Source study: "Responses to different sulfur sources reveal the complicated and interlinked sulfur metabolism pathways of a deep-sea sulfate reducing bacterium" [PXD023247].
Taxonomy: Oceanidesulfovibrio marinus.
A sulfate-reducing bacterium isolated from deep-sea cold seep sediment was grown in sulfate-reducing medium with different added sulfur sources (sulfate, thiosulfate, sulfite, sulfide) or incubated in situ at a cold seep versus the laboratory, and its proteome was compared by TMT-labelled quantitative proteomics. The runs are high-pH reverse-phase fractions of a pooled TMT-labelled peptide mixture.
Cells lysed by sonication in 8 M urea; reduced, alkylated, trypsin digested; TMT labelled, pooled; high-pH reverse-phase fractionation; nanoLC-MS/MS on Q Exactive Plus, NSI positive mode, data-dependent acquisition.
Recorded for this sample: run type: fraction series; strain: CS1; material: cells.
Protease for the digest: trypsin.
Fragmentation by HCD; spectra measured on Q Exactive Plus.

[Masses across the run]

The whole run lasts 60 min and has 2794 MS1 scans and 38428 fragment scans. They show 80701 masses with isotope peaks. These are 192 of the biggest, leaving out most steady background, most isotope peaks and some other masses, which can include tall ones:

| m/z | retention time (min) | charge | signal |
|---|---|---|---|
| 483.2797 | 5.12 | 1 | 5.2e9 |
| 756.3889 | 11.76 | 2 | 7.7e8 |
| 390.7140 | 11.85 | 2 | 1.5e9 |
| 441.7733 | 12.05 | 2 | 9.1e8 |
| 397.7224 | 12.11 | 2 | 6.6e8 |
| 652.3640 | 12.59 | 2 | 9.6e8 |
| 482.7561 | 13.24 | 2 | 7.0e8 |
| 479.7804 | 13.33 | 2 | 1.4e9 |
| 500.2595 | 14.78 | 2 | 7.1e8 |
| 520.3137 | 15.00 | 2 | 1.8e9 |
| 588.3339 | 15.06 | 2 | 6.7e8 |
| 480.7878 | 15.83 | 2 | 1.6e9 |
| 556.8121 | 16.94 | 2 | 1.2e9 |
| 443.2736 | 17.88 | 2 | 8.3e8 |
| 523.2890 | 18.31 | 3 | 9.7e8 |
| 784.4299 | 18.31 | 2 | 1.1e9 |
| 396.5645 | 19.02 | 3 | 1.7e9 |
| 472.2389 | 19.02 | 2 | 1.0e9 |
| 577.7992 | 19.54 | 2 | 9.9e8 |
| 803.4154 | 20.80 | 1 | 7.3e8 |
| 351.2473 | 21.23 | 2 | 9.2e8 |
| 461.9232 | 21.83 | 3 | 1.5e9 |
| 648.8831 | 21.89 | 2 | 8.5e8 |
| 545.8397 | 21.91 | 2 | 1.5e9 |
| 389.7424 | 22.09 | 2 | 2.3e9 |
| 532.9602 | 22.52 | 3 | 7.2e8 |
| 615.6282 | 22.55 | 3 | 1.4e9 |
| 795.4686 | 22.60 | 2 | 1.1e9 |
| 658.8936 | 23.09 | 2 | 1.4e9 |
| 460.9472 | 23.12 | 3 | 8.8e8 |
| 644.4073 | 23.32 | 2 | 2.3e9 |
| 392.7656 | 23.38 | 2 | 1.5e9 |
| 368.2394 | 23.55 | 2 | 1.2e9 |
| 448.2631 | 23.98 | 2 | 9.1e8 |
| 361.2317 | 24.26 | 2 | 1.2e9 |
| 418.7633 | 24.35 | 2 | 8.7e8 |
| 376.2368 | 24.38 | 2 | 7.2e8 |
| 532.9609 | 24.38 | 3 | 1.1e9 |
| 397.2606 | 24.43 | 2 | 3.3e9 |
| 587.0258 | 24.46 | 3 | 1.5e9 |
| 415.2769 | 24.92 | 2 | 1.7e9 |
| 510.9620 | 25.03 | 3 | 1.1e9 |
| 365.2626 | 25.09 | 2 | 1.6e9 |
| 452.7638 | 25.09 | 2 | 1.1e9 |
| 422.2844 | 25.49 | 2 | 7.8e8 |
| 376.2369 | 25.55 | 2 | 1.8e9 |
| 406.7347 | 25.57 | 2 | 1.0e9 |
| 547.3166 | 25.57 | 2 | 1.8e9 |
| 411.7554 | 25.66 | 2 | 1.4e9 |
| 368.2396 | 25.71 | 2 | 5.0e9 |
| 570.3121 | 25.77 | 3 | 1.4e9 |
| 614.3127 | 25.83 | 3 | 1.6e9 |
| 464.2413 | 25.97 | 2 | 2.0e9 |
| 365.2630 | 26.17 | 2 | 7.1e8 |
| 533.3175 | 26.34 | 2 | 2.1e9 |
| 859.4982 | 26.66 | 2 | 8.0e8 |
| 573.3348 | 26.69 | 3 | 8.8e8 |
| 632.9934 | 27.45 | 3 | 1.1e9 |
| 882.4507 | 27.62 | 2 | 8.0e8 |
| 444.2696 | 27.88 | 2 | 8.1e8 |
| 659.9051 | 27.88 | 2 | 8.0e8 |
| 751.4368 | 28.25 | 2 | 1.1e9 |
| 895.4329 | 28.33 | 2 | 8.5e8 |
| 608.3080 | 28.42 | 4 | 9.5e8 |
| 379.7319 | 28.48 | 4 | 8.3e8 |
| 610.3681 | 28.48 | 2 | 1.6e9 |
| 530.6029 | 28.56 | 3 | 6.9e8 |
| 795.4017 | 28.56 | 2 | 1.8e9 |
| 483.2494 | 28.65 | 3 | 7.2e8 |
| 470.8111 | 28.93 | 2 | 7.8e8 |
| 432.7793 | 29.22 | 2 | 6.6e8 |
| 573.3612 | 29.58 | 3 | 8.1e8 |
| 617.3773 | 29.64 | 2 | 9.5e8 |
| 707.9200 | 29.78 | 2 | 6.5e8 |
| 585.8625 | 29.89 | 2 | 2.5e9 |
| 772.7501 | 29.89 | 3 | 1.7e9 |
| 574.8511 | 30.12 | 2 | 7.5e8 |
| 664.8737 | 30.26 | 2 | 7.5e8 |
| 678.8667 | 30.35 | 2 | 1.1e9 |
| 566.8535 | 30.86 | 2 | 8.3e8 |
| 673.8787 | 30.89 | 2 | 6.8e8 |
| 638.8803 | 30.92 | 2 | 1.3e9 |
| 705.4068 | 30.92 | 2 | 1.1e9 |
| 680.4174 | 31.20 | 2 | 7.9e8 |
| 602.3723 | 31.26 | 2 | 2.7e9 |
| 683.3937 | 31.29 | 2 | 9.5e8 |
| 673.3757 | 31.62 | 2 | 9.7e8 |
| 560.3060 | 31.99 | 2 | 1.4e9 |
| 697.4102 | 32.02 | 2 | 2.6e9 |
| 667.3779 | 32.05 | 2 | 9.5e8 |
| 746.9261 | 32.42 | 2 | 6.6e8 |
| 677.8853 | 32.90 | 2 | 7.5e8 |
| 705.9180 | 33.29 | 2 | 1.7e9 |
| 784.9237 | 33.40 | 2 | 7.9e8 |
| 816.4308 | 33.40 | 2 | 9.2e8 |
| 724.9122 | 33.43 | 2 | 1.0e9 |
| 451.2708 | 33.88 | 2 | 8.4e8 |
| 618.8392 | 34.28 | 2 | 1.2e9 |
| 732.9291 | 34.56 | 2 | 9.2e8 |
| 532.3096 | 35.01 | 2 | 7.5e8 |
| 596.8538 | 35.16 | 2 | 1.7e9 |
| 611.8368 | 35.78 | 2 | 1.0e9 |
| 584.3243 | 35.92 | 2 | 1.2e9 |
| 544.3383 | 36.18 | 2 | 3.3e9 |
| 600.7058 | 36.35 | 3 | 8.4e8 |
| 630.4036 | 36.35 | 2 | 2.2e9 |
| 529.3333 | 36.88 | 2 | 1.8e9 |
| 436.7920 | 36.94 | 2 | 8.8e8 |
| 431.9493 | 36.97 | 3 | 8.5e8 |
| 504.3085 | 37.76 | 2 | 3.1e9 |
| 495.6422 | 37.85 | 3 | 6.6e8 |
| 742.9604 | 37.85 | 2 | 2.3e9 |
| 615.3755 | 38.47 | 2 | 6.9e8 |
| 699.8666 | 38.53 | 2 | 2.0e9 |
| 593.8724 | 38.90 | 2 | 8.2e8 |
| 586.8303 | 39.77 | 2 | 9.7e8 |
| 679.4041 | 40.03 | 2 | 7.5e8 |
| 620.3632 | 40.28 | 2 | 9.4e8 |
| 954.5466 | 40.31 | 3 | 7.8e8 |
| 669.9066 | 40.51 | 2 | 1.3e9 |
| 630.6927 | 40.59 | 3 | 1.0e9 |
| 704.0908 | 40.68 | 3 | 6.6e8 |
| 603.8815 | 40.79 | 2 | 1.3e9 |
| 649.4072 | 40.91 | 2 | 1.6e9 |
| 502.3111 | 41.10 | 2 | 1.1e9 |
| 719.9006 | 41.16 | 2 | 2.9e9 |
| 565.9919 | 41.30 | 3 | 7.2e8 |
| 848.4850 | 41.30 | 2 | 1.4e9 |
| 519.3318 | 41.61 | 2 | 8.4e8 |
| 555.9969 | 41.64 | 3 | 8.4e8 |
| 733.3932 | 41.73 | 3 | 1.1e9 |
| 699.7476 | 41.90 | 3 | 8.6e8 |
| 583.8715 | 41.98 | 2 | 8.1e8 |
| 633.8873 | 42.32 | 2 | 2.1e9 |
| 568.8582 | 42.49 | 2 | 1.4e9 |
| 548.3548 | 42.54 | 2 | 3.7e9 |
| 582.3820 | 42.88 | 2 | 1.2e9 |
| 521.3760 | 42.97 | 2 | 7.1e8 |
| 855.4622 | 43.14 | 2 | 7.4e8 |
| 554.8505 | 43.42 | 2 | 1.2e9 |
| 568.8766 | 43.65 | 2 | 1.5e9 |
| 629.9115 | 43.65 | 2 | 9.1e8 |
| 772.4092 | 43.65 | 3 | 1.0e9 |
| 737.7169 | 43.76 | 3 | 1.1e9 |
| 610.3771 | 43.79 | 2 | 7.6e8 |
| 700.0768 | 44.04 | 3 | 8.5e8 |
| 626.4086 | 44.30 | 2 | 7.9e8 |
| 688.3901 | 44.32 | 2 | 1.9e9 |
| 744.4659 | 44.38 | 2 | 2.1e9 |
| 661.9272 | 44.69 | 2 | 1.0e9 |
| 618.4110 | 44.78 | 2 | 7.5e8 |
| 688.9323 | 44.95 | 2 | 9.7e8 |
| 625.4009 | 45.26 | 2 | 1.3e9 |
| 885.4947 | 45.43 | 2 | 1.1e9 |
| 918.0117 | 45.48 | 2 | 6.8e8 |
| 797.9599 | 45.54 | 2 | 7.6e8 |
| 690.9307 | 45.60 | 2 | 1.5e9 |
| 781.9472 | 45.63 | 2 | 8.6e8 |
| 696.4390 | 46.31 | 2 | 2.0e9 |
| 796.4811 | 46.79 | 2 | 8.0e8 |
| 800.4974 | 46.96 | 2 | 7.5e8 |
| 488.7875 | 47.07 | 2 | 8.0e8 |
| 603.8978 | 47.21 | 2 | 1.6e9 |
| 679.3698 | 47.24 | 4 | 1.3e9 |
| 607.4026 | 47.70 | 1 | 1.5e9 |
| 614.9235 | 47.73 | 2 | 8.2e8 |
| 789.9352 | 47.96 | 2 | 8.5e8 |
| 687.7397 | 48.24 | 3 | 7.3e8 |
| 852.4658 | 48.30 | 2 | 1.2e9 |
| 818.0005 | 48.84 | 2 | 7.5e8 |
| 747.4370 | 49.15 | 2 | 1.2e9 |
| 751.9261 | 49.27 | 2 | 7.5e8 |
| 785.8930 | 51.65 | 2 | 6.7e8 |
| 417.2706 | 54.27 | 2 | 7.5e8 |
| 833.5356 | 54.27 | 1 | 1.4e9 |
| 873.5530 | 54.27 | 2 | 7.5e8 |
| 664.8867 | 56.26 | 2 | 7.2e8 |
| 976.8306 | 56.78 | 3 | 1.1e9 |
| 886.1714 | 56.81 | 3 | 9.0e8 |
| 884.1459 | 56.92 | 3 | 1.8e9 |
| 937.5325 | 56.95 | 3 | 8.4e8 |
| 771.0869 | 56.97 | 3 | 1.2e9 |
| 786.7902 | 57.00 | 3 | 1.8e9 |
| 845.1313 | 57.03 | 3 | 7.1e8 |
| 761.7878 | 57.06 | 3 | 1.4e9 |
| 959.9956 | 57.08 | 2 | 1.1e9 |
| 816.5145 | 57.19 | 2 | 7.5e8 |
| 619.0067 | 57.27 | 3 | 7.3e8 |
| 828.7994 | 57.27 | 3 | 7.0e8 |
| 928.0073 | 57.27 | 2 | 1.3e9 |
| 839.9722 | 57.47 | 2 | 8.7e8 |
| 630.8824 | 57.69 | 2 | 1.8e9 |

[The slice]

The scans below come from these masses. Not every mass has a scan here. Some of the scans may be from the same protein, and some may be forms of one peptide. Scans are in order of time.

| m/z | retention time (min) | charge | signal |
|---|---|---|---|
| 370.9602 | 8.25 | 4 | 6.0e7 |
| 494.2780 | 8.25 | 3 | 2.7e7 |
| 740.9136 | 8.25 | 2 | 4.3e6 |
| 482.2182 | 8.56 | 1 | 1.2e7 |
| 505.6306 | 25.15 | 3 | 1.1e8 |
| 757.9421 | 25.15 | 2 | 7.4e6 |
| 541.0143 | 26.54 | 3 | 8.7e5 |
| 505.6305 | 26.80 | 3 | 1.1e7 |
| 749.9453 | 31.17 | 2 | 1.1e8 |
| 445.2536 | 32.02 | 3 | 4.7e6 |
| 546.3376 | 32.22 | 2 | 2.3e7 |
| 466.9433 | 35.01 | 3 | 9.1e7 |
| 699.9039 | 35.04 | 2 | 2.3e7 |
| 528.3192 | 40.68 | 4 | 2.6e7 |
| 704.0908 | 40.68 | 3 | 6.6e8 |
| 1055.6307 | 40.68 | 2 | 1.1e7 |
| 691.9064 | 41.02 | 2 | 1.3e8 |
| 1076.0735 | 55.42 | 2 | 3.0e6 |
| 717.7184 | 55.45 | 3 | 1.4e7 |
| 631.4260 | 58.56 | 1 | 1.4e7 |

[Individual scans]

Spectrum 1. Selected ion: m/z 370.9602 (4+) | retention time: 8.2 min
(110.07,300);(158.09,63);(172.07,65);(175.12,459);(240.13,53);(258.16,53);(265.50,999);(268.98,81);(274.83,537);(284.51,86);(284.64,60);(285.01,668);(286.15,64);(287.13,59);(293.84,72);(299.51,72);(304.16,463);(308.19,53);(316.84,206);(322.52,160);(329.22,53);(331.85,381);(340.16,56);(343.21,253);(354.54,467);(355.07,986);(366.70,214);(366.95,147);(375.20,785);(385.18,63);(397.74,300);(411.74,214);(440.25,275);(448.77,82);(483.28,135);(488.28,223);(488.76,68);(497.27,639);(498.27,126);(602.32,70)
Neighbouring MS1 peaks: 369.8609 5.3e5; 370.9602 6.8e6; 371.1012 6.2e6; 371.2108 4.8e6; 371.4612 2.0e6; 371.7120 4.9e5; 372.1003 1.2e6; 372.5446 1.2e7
Identified fragments: 110.07 = imm(H); 158.09 = y1-NH3+; 172.07 = internal-GN; 175.12 = y1+; 258.16 = b2++; 274.83 = b5+++; 286.15 = y2-H2O+; 287.13 = y2-NH3+; 293.84 = b6+++; 304.16 = y2+; 331.85 = b7+++; 343.21 = b4++; 366.70 = precursor-NH3++++; 366.95 = precursor-NH3++++ isotope; 375.20 = y3+; 411.74 = b5++; 440.25 = b6++; 488.28 = y4+; 488.76 = b7-NH3++; 497.27 = b7++; 602.32 = y5+
Hits:
#1 (+229.16)-REIGHGNLAER, secure
From: Polyribonucleotide nucleotidyltransferase (pnp, A0ABX6NLN8)

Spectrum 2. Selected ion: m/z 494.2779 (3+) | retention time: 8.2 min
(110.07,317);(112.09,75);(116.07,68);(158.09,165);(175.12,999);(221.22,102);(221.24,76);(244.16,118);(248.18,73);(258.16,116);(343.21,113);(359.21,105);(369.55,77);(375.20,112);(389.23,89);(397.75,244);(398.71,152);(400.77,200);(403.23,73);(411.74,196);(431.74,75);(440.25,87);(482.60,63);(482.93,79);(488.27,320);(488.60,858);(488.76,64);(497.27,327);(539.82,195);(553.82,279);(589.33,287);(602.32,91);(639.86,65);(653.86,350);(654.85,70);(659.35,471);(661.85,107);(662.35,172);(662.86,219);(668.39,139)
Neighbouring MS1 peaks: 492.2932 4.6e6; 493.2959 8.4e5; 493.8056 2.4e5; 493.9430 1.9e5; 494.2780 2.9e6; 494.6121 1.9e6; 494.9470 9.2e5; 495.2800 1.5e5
Same neutral mass as scan 1, at another charge and at about the same time. Recurring here: that scan's b2++, b4++, b5++, b6++, b7++, y1+, y3+ and y5+.
Identified fragments: 110.07 = imm(H); 112.09 = imm(R-NH3); 158.09 = y1-NH3+; 175.12 = y1+; 258.16 = b2++; 343.21 = b4++; 375.20 = y3+; 398.71 = y7++; 403.23 = b5-NH3++; 411.74 = b5++; 431.74 = b6-NH3++; 440.25 = b6++; 488.60 = precursor-NH3+++; 488.76 = b7-NH3++; 497.27 = b7++; 553.82 = b8++; 589.33 = b9++; 602.32 = y5+; 653.86 = b10++; 659.35 = y6+; 668.39 = b4-NH3+
Hits:
#1 (+229.16)-REIGHGNLAER, secure
From: Polyribonucleotide nucleotidyltransferase (pnp, A0ABX6NLN8)

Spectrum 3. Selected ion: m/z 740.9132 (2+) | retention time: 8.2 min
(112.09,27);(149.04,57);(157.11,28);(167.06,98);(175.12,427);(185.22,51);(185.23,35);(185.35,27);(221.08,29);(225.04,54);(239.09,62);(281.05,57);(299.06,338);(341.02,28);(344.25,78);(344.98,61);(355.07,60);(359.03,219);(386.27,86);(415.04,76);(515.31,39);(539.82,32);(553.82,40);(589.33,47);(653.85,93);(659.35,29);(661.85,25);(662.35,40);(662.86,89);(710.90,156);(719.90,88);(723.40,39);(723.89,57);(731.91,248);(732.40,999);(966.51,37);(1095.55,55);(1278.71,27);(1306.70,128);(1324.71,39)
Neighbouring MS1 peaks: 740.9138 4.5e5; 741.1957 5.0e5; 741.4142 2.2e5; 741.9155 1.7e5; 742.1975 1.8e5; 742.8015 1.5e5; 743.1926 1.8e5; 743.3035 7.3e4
The same neutral mass as scan 2, in a different charge state and at about the same time. Recurring here: that scan's b8++, b9++, b10++, y1+ and y6+.
Identified fragments: 112.09 = imm(R-NH3); 157.11 = y1-H2O+; 175.12 = y1+; 386.27 = b1+; 515.31 = b2+; 553.82 = b8++; 589.33 = b9++; 653.85 = b10++; 659.35 = y6+; 731.91 = precursor-H2O++; 732.40 = precursor-NH3++; 966.51 = y9+; 1095.55 = y10+; 1278.71 = a10+; 1306.70 = b10+
Hits:
#1 (+229.16)-REIGHGNLAER, secure
From: Polyribonucleotide nucleotidyltransferase (pnp, A0ABX6NLN8)

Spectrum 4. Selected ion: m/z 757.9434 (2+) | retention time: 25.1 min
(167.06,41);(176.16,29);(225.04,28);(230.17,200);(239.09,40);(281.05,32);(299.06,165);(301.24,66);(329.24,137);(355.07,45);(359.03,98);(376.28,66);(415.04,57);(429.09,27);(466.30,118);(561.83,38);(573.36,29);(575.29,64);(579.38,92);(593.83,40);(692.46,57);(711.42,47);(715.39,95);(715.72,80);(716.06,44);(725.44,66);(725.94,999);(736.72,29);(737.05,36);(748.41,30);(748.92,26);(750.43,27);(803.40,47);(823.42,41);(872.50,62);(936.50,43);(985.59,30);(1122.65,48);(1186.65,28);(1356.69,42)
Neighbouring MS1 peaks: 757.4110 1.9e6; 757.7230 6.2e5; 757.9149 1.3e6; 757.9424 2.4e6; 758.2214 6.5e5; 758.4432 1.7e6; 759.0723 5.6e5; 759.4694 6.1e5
Identified fragments: 230.17 = cleaved tag; 301.24 = a1+; 329.24 = b1+; 376.28 = y1+; 466.30 = b2+; 561.83 = y8-CH4SO++; 573.36 = y3-CH4SO+; 579.38 = b3+; 593.83 = y8++; 692.46 = b4+; 725.94 = precursor-CH4SO++; 823.42 = y5+; 872.50 = y6-CH4SO+; 936.50 = y6+; 985.59 = y7-CH4SO+; 1122.65 = y8-CH4SO+; 1186.65 = y8+
Hits:
#1 (+229.16)-VHILGEM(+15.99)NK(+229.16), secure
From: Polyribonucleotide nucleotidyltransferase (pnp, A0ABX6NLN8)

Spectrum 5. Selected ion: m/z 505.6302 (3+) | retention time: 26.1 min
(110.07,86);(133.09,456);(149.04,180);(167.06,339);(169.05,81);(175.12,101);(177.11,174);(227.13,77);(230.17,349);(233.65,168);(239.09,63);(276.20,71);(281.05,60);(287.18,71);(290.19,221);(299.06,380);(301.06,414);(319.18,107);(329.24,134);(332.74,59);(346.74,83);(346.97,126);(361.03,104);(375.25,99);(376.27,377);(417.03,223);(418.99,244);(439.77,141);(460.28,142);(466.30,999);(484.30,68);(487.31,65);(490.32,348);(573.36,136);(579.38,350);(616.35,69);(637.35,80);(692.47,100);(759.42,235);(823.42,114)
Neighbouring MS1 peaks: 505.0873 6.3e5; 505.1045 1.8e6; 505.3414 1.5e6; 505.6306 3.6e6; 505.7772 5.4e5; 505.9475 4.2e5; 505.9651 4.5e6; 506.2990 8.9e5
The same neutral mass as scan 4, in a different charge state. Recurring here: that scan's b1+, b2+, b3+, b4+, y1+ and y5+.
Identified fragments: 110.07 = imm(H); 230.17 = cleaved tag; 233.65 = b2++; 287.18 = y3-CH4SO++; 290.19 = b3++; 319.18 = y3++; 329.24 = b1+; 346.74 = b4++; 375.25 = b5++; 376.27 = y1+; 439.77 = b6++; 466.30 = b2+; 484.30 = precursor-CH4SO+++; 490.32 = y2+; 573.36 = y3-CH4SO+; 579.38 = b3+; 637.35 = y3+; 692.47 = b4+; 759.42 = y5-CH4SO+; 823.42 = y5+
Hits:
#1 (+229.16)-VHILGEM(+15.99)NK(+229.16), secure
From: Polyribonucleotide nucleotidyltransferase (pnp, A0ABX6NLN8)

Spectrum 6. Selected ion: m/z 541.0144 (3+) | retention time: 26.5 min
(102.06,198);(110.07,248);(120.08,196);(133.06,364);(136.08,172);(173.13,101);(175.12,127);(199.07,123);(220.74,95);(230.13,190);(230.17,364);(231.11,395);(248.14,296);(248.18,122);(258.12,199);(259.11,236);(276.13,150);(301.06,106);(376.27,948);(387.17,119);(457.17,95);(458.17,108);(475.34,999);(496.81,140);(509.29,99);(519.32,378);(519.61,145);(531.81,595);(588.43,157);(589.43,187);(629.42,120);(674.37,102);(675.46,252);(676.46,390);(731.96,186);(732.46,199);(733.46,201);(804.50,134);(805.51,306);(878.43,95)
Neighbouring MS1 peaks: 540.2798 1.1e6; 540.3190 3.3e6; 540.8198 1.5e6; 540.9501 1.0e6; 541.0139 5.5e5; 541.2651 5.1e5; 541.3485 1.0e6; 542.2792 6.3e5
Identified fragments: 102.06 = imm(E); 136.08 = imm(Y); 230.17 = cleaved tag; 376.27 = y1+; 475.34 = y2+; 496.81 = b4++; 509.29 = y7-NH3++; 629.42 = y4+
Hits:
#1 (+229.16)-K(+229.16)IYEGPVK(+229.16), uncertain
From: Polyribonucleotide nucleotidyltransferase (pnp, A0ABX6NLN8), if the peptide is right

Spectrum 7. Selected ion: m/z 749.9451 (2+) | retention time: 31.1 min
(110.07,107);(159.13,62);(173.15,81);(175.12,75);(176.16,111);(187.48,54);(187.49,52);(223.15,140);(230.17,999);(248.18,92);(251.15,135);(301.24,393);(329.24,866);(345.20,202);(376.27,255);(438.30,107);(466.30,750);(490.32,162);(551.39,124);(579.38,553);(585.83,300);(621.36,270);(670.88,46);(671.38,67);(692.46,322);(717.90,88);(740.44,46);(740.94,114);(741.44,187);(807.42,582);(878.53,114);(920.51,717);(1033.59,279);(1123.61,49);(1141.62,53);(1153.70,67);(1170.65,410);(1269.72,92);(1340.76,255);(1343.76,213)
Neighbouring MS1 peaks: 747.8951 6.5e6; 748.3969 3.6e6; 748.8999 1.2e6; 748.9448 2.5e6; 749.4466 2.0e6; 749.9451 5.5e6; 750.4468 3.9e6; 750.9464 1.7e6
Relative to scan 5, this peptide measures about 15.99 Da lighter. Shared peaks include that scan's b1+, b2+, b3+, b4+, y1+ and y2+. Shifted by that mass: that scan's y3+ to 621.36, y5+ to 807.42.
Identified fragments: 110.07 = imm(H); 223.15 = internal-HI-CO; 230.17 = cleaved tag; 251.15 = internal-HI; 301.24 = a1+; 329.24 = b1+; 376.27 = y1+; 438.30 = a2+; 466.30 = b2+; 490.32 = y2+; 551.39 = a3+; 579.38 = b3+; 585.83 = y8++; 621.36 = y3+; 692.46 = b4+; 740.94 = precursor-H2O++; 741.44 = precursor-NH3++; 807.42 = y5+; 878.53 = b6+; 920.51 = y6+; 1033.59 = y7+; 1123.61 = b8+; 1170.65 = y8+
Hits:
#1 (+229.16)-VHILGEMNK(+229.16), secure
From: Polyribonucleotide nucleotidyltransferase (pnp, A0ABX6NLN8)

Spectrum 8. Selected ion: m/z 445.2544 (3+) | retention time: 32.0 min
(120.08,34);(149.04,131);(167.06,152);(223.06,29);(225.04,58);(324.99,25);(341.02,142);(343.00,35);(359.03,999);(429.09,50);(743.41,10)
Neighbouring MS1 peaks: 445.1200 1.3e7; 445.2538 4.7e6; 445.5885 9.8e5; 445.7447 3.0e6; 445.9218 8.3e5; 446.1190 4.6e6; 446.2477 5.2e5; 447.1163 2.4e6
Identified fragments: 743.41 = y8-NH3+
Hits:
#1 (+229.16)-ALC(+57.02)VATLGSGR, uncertain
From: Polyribonucleotide nucleotidyltransferase (pnp, A0ABX6NLN8), if the peptide is right

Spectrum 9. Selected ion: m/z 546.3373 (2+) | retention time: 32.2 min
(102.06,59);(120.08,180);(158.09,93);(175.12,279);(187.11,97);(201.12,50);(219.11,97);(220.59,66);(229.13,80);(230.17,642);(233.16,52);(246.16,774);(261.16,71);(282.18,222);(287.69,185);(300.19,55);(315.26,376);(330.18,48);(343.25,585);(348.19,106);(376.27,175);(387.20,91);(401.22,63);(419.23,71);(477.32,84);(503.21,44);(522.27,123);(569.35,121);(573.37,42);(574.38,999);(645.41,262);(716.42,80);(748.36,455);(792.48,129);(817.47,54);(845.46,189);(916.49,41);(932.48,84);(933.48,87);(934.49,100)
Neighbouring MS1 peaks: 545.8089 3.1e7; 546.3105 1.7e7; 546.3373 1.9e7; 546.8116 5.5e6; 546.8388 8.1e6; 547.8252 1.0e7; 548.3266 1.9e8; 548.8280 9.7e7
Identified fragments: 120.08 = imm(F); 187.11 = b2+; 230.17 = cleaved tag; 282.18 = b3-H2O+; 300.19 = b3+; 330.18 = internal-SIF-H2O; 348.19 = internal-SIF; 376.27 = y1+; 419.23 = internal-SIFA; 477.32 = y2+; 574.38 = y3+; 645.41 = y4+; 792.48 = y5+
Hits:
#1 VSIFAPTK(+229.16), secure
From: Polyribonucleotide nucleotidyltransferase (pnp, A0ABX6NLN8)

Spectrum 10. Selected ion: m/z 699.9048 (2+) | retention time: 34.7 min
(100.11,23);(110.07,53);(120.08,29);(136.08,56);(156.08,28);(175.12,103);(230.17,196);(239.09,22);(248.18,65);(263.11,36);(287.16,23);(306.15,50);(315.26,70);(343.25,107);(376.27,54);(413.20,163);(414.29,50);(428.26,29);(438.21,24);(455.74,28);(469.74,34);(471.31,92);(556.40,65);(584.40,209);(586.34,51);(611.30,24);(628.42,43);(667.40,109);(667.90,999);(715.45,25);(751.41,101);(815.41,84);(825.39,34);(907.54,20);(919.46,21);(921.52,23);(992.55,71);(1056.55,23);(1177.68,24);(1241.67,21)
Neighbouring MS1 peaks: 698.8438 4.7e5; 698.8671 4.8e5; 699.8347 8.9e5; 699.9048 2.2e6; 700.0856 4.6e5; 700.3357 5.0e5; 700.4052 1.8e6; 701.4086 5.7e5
Identified fragments: 175.12 = y1+; 230.17 = cleaved tag; 315.26 = a1+; 343.25 = b1+; 414.29 = b2+; 428.26 = y4-CH4SO+; 455.74 = y8-H2O++; 471.31 = b3+; 556.40 = a4+; 584.40 = b4+; 667.90 = precursor-CH4SO++; 751.41 = y7-CH4SO+; 815.41 = y7+; 907.54 = b7+; 921.52 = y9-CH4SO+; 992.55 = y10-CH4SO+; 1056.55 = y10+
Hits:
#1 (+229.16)-IAGIPPEVM(+15.99)AR, secure
From: Polyribonucleotide nucleotidyltransferase (pnp, A0ABX6NLN8)

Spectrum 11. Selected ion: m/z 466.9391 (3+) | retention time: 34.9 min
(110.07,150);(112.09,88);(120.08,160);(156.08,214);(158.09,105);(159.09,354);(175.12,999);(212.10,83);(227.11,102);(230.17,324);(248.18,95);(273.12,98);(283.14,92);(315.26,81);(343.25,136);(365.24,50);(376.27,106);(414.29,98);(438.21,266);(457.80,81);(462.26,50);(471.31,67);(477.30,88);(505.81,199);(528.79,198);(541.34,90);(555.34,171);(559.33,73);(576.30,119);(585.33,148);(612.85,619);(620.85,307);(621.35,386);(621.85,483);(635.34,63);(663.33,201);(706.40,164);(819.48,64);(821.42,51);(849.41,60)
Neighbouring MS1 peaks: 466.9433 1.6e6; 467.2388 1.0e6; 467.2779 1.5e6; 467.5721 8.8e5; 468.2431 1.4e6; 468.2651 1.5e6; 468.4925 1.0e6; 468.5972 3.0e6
The same neutral mass as scan 10, in a different charge state and at about the same time. Recurring here: scan 10's b1+, b2+, b3+ and y1+.
Identified fragments: 112.09 = imm(R-NH3); 158.09 = y1-NH3+; 175.12 = y1+; 230.17 = cleaved tag; 315.26 = a1+; 343.25 = b1+; 414.29 = b2+; 471.31 = b3+
Hits:
#1 (+229.16)-IAGIPPEVM(+15.99)AR, uncertain
From: Polyribonucleotide nucleotidyltransferase (pnp, A0ABX6NLN8), if the peptide is right

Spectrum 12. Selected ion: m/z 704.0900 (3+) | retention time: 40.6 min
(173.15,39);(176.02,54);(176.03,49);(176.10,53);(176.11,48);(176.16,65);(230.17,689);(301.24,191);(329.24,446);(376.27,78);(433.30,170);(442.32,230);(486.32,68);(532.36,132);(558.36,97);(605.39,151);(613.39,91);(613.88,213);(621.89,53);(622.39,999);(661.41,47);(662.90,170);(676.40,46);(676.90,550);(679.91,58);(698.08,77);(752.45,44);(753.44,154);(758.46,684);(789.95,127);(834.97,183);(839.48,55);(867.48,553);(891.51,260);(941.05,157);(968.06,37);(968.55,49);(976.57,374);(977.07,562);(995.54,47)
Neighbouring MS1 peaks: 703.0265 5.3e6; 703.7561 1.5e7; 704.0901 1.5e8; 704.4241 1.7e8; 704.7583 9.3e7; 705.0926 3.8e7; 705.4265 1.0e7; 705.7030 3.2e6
Identified fragments: 230.17 = cleaved tag; 301.24 = a1+; 329.24 = b1+; 376.27 = y1+; 433.30 = y2+; 442.32 = b2+; 486.32 = internal-QK(+229.16); 532.36 = y3+; 558.36 = y6++; 605.39 = b3+; 613.39 = y7-H2O++; 613.88 = y7-NH3++; 622.39 = y7++; 661.41 = y4+; 676.90 = b7++; 679.91 = y8++; 698.08 = precursor-H2O+++; 752.45 = b4+; 753.44 = y9++; 758.46 = y5+; 789.95 = b9++; 834.97 = y10++; 839.48 = b10++; 867.48 = b5+; 891.51 = y11++; 995.54 = b6+
Hits:
#1 (+229.16)-VLYFDQK(+229.16)PEVGK(+229.16), secure
From: Polyribonucleotide nucleotidyltransferase (pnp, A0ABX6NLN8)

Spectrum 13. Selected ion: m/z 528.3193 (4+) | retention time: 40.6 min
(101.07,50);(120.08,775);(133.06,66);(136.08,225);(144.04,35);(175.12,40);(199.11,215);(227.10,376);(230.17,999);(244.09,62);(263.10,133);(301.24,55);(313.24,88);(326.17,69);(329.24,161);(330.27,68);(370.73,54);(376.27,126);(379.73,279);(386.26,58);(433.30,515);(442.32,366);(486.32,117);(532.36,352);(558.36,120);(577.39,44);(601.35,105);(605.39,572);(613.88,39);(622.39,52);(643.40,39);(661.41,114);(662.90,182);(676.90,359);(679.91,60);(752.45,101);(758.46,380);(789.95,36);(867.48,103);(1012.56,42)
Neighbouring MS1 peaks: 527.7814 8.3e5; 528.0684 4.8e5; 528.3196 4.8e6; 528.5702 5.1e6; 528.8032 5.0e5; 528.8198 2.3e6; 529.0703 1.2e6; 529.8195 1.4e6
The same neutral mass as scan 12, at another charge and at about the same time. The peaks in common include scan 12's y1+, y2+, y3+, y4+, y5+, y6++, y7++ and y8++.
Identified fragments: 101.07 = imm(Q); 120.08 = imm(F); 136.08 = imm(Y); 199.11 = internal-PE-CO; 227.10 = internal-PE; 230.17 = cleaved tag; 244.09 = internal-DQ; 263.10 = internal-FD; 301.24 = a1+; 326.17 = internal-PEV; 329.24 = b1+; 370.73 = y5-H2O++; 376.27 = y1+; 379.73 = y5++; 433.30 = y2+; 442.32 = b2+; 486.32 = internal-QK(+229.16); 532.36 = y3+; 558.36 = y6++; 577.39 = a3+; 601.35 = internal-DQK(+229.16); 605.39 = b3+; 613.88 = y7-NH3++; 622.39 = y7++; 643.40 = y4-H2O+; 661.41 = y4+; 676.90 = b7++; 679.91 = y8++; 752.45 = b4+; 758.46 = y5+; 789.95 = b9++; 867.48 = b5+
Hits:
#1 (+229.16)-VLYFDQK(+229.16)PEVGK(+229.16), secure
From: Polyribonucleotide nucleotidyltransferase (pnp, A0ABX6NLN8)

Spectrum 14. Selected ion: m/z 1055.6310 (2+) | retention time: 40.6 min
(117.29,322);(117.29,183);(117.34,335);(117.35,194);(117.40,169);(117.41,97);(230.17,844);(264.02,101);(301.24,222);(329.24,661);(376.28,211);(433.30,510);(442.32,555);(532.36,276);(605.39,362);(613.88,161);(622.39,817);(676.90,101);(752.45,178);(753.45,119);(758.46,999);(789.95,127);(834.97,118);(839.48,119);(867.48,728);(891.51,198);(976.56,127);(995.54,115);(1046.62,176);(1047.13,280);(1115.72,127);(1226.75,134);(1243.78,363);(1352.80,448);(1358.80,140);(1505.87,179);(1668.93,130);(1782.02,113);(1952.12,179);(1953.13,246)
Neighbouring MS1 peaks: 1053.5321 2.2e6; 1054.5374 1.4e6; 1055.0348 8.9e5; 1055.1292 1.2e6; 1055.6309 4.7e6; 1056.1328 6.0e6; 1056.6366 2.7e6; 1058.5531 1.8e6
Same neutral mass as scan 13, at another charge and at about the same time. The peaks in common include scan 13's b5+, b7++, b9++, y1+, y2+, y3+, y5+ and y7++.
Identified fragments: 230.17 = cleaved tag; 301.24 = a1+; 329.24 = b1+; 376.28 = y1+; 433.30 = y2+; 442.32 = b2+; 532.36 = y3+; 605.39 = b3+; 613.88 = y7-NH3++; 622.39 = y7++; 676.90 = b7++; 752.45 = b4+; 753.45 = y9++; 758.46 = y5+; 789.95 = b9++; 834.97 = y10++; 839.48 = b10++; 867.48 = b5+; 891.51 = y11++; 995.54 = b6+; 1046.62 = precursor-H2O++; 1047.13 = precursor-H2O++ isotope; 1115.72 = y6+; 1226.75 = y7-NH3+; 1243.78 = y7+; 1352.80 = b7+; 1358.80 = y8+; 1505.87 = y9+; 1668.93 = y10+; 1782.02 = y11+
Hits:
#1 (+229.16)-VLYFDQK(+229.16)PEVGK(+229.16), secure
From: Polyribonucleotide nucleotidyltransferase (pnp, A0ABX6NLN8)

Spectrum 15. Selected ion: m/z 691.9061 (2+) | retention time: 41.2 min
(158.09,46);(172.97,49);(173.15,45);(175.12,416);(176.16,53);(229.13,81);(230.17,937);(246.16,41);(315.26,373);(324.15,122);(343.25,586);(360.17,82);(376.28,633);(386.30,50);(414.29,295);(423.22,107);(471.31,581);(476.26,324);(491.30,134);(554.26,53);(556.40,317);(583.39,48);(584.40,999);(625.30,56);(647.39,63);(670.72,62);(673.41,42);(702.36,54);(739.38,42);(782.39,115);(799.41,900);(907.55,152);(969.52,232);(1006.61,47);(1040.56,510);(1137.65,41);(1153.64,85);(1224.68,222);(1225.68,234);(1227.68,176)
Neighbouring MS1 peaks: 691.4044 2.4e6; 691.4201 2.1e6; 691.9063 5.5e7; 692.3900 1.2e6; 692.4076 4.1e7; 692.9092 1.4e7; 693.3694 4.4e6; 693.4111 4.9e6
Compared with scan 10, the neutral mass is about 16.00 Da lighter. The peaks in common include scan 10's b1+, b2+, b3+, b4+, b7+ and y1+. Moved by the same mass: scan 10's y7+ to 799.41, y10+ to 1040.56.
Identified fragments: 158.09 = y1-NH3+; 175.12 = y1+; 229.13 = y2-NH3+; 230.17 = cleaved tag; 246.16 = y2+; 315.26 = a1+; 324.15 = internal-PPE; 343.25 = b1+; 360.17 = y3-NH3+; 386.30 = a2+; 414.29 = b2+; 423.22 = internal-PPEV; 471.31 = b3+; 476.26 = y4+; 554.26 = internal-PPEVM; 556.40 = a4+; 584.40 = b4+; 625.30 = internal-PPEVMA; 702.36 = y6+; 782.39 = y7-NH3+; 799.41 = y7+; 907.55 = b7+; 969.52 = y9+; 1006.61 = b8+; 1040.56 = y10+; 1137.65 = b9+
Hits:
#1 (+229.16)-IAGIPPEVMAR, secure
From: Polyribonucleotide nucleotidyltransferase (pnp, A0ABX6NLN8)

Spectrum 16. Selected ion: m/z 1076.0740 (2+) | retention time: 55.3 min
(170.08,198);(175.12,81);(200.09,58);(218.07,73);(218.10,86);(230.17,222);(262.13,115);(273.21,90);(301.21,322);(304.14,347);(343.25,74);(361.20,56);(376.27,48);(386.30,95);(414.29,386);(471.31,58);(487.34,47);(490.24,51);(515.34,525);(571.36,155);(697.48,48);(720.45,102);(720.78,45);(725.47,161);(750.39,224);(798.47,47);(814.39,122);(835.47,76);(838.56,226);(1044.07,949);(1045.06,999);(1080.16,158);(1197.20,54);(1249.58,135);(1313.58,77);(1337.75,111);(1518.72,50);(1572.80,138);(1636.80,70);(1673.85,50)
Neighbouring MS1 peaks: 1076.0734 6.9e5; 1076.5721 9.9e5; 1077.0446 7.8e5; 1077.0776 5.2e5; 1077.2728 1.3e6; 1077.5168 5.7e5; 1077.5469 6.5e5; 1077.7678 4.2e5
Identified fragments: 175.12 = y1+; 230.17 = cleaved tag; 273.21 = a1+; 301.21 = b1+; 386.30 = a2+; 414.29 = b2+; 487.34 = a3+; 515.34 = b3+; 697.48 = a5+; 725.47 = b5+; 750.39 = y6-CH4SO+; 814.39 = y6+; 838.56 = b6+; 1044.07 = precursor-CH4SO++; 1249.58 = y11-CH4SO+; 1313.58 = y11+; 1337.75 = b11+; 1572.80 = y14-CH4SO+; 1636.80 = y14+; 1673.85 = y15-CH4SO+
Hits:
#1 (+229.16)-AITPILPSAEDFPFTM(+15.99)R, probable
From: Polyribonucleotide nucleotidyltransferase (pnp, A0ABX6NLN8)

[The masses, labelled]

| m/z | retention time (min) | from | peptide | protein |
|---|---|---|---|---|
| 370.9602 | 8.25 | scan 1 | (+229.16)-REIGHGNLAER | pnp |
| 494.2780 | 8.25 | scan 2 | (+229.16)-REIGHGNLAER | pnp |
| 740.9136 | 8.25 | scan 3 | (+229.16)-REIGHGNLAER | pnp |
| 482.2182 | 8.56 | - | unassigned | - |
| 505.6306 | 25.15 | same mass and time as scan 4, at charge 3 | (+229.16)-VHILGEM(+15.99)NK(+229.16) | pnp |
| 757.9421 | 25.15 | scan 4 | (+229.16)-VHILGEM(+15.99)NK(+229.16) | pnp |
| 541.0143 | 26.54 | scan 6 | (+229.16)-K(+229.16)IYEGPVK(+229.16) (only a guess) | pnp, if the peptide is right |
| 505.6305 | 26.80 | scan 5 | (+229.16)-VHILGEM(+15.99)NK(+229.16) | pnp |
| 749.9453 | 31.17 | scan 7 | (+229.16)-VHILGEMNK(+229.16) | pnp |
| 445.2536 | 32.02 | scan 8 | (+229.16)-ALC(+57.02)VATLGSGR (uncertain) | pnp, if the peptide is right |
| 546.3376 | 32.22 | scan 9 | VSIFAPTK(+229.16) | pnp |
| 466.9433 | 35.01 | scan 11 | (+229.16)-IAGIPPEVM(+15.99)AR (uncertain) | pnp, if the peptide is right |
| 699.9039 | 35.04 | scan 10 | (+229.16)-IAGIPPEVM(+15.99)AR | pnp |
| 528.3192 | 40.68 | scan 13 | (+229.16)-VLYFDQK(+229.16)PEVGK(+229.16) | pnp |
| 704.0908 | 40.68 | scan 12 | (+229.16)-VLYFDQK(+229.16)PEVGK(+229.16) | pnp |
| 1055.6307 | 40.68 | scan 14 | (+229.16)-VLYFDQK(+229.16)PEVGK(+229.16) | pnp |
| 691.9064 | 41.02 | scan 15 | (+229.16)-IAGIPPEVMAR | pnp |
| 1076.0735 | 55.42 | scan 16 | (+229.16)-AITPILPSAEDFPFTM(+15.99)R | pnp |
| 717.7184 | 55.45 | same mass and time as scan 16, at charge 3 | (+229.16)-AITPILPSAEDFPFTM(+15.99)R | pnp |
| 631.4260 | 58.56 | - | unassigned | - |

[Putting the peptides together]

- Scans 1, 2, 3, 4, 5, 7, 9, 10, 12, 13, 14, 15 and 16: 6 peptides of Polyribonucleotide nucleotidyltransferase (pnp, A0ABX6NLN8). These scans cover residues 405-432, 517-527, 537-545, 601-608 and 618-629 of its 757 residues. Scans 6, 8 and 11 may belong here too.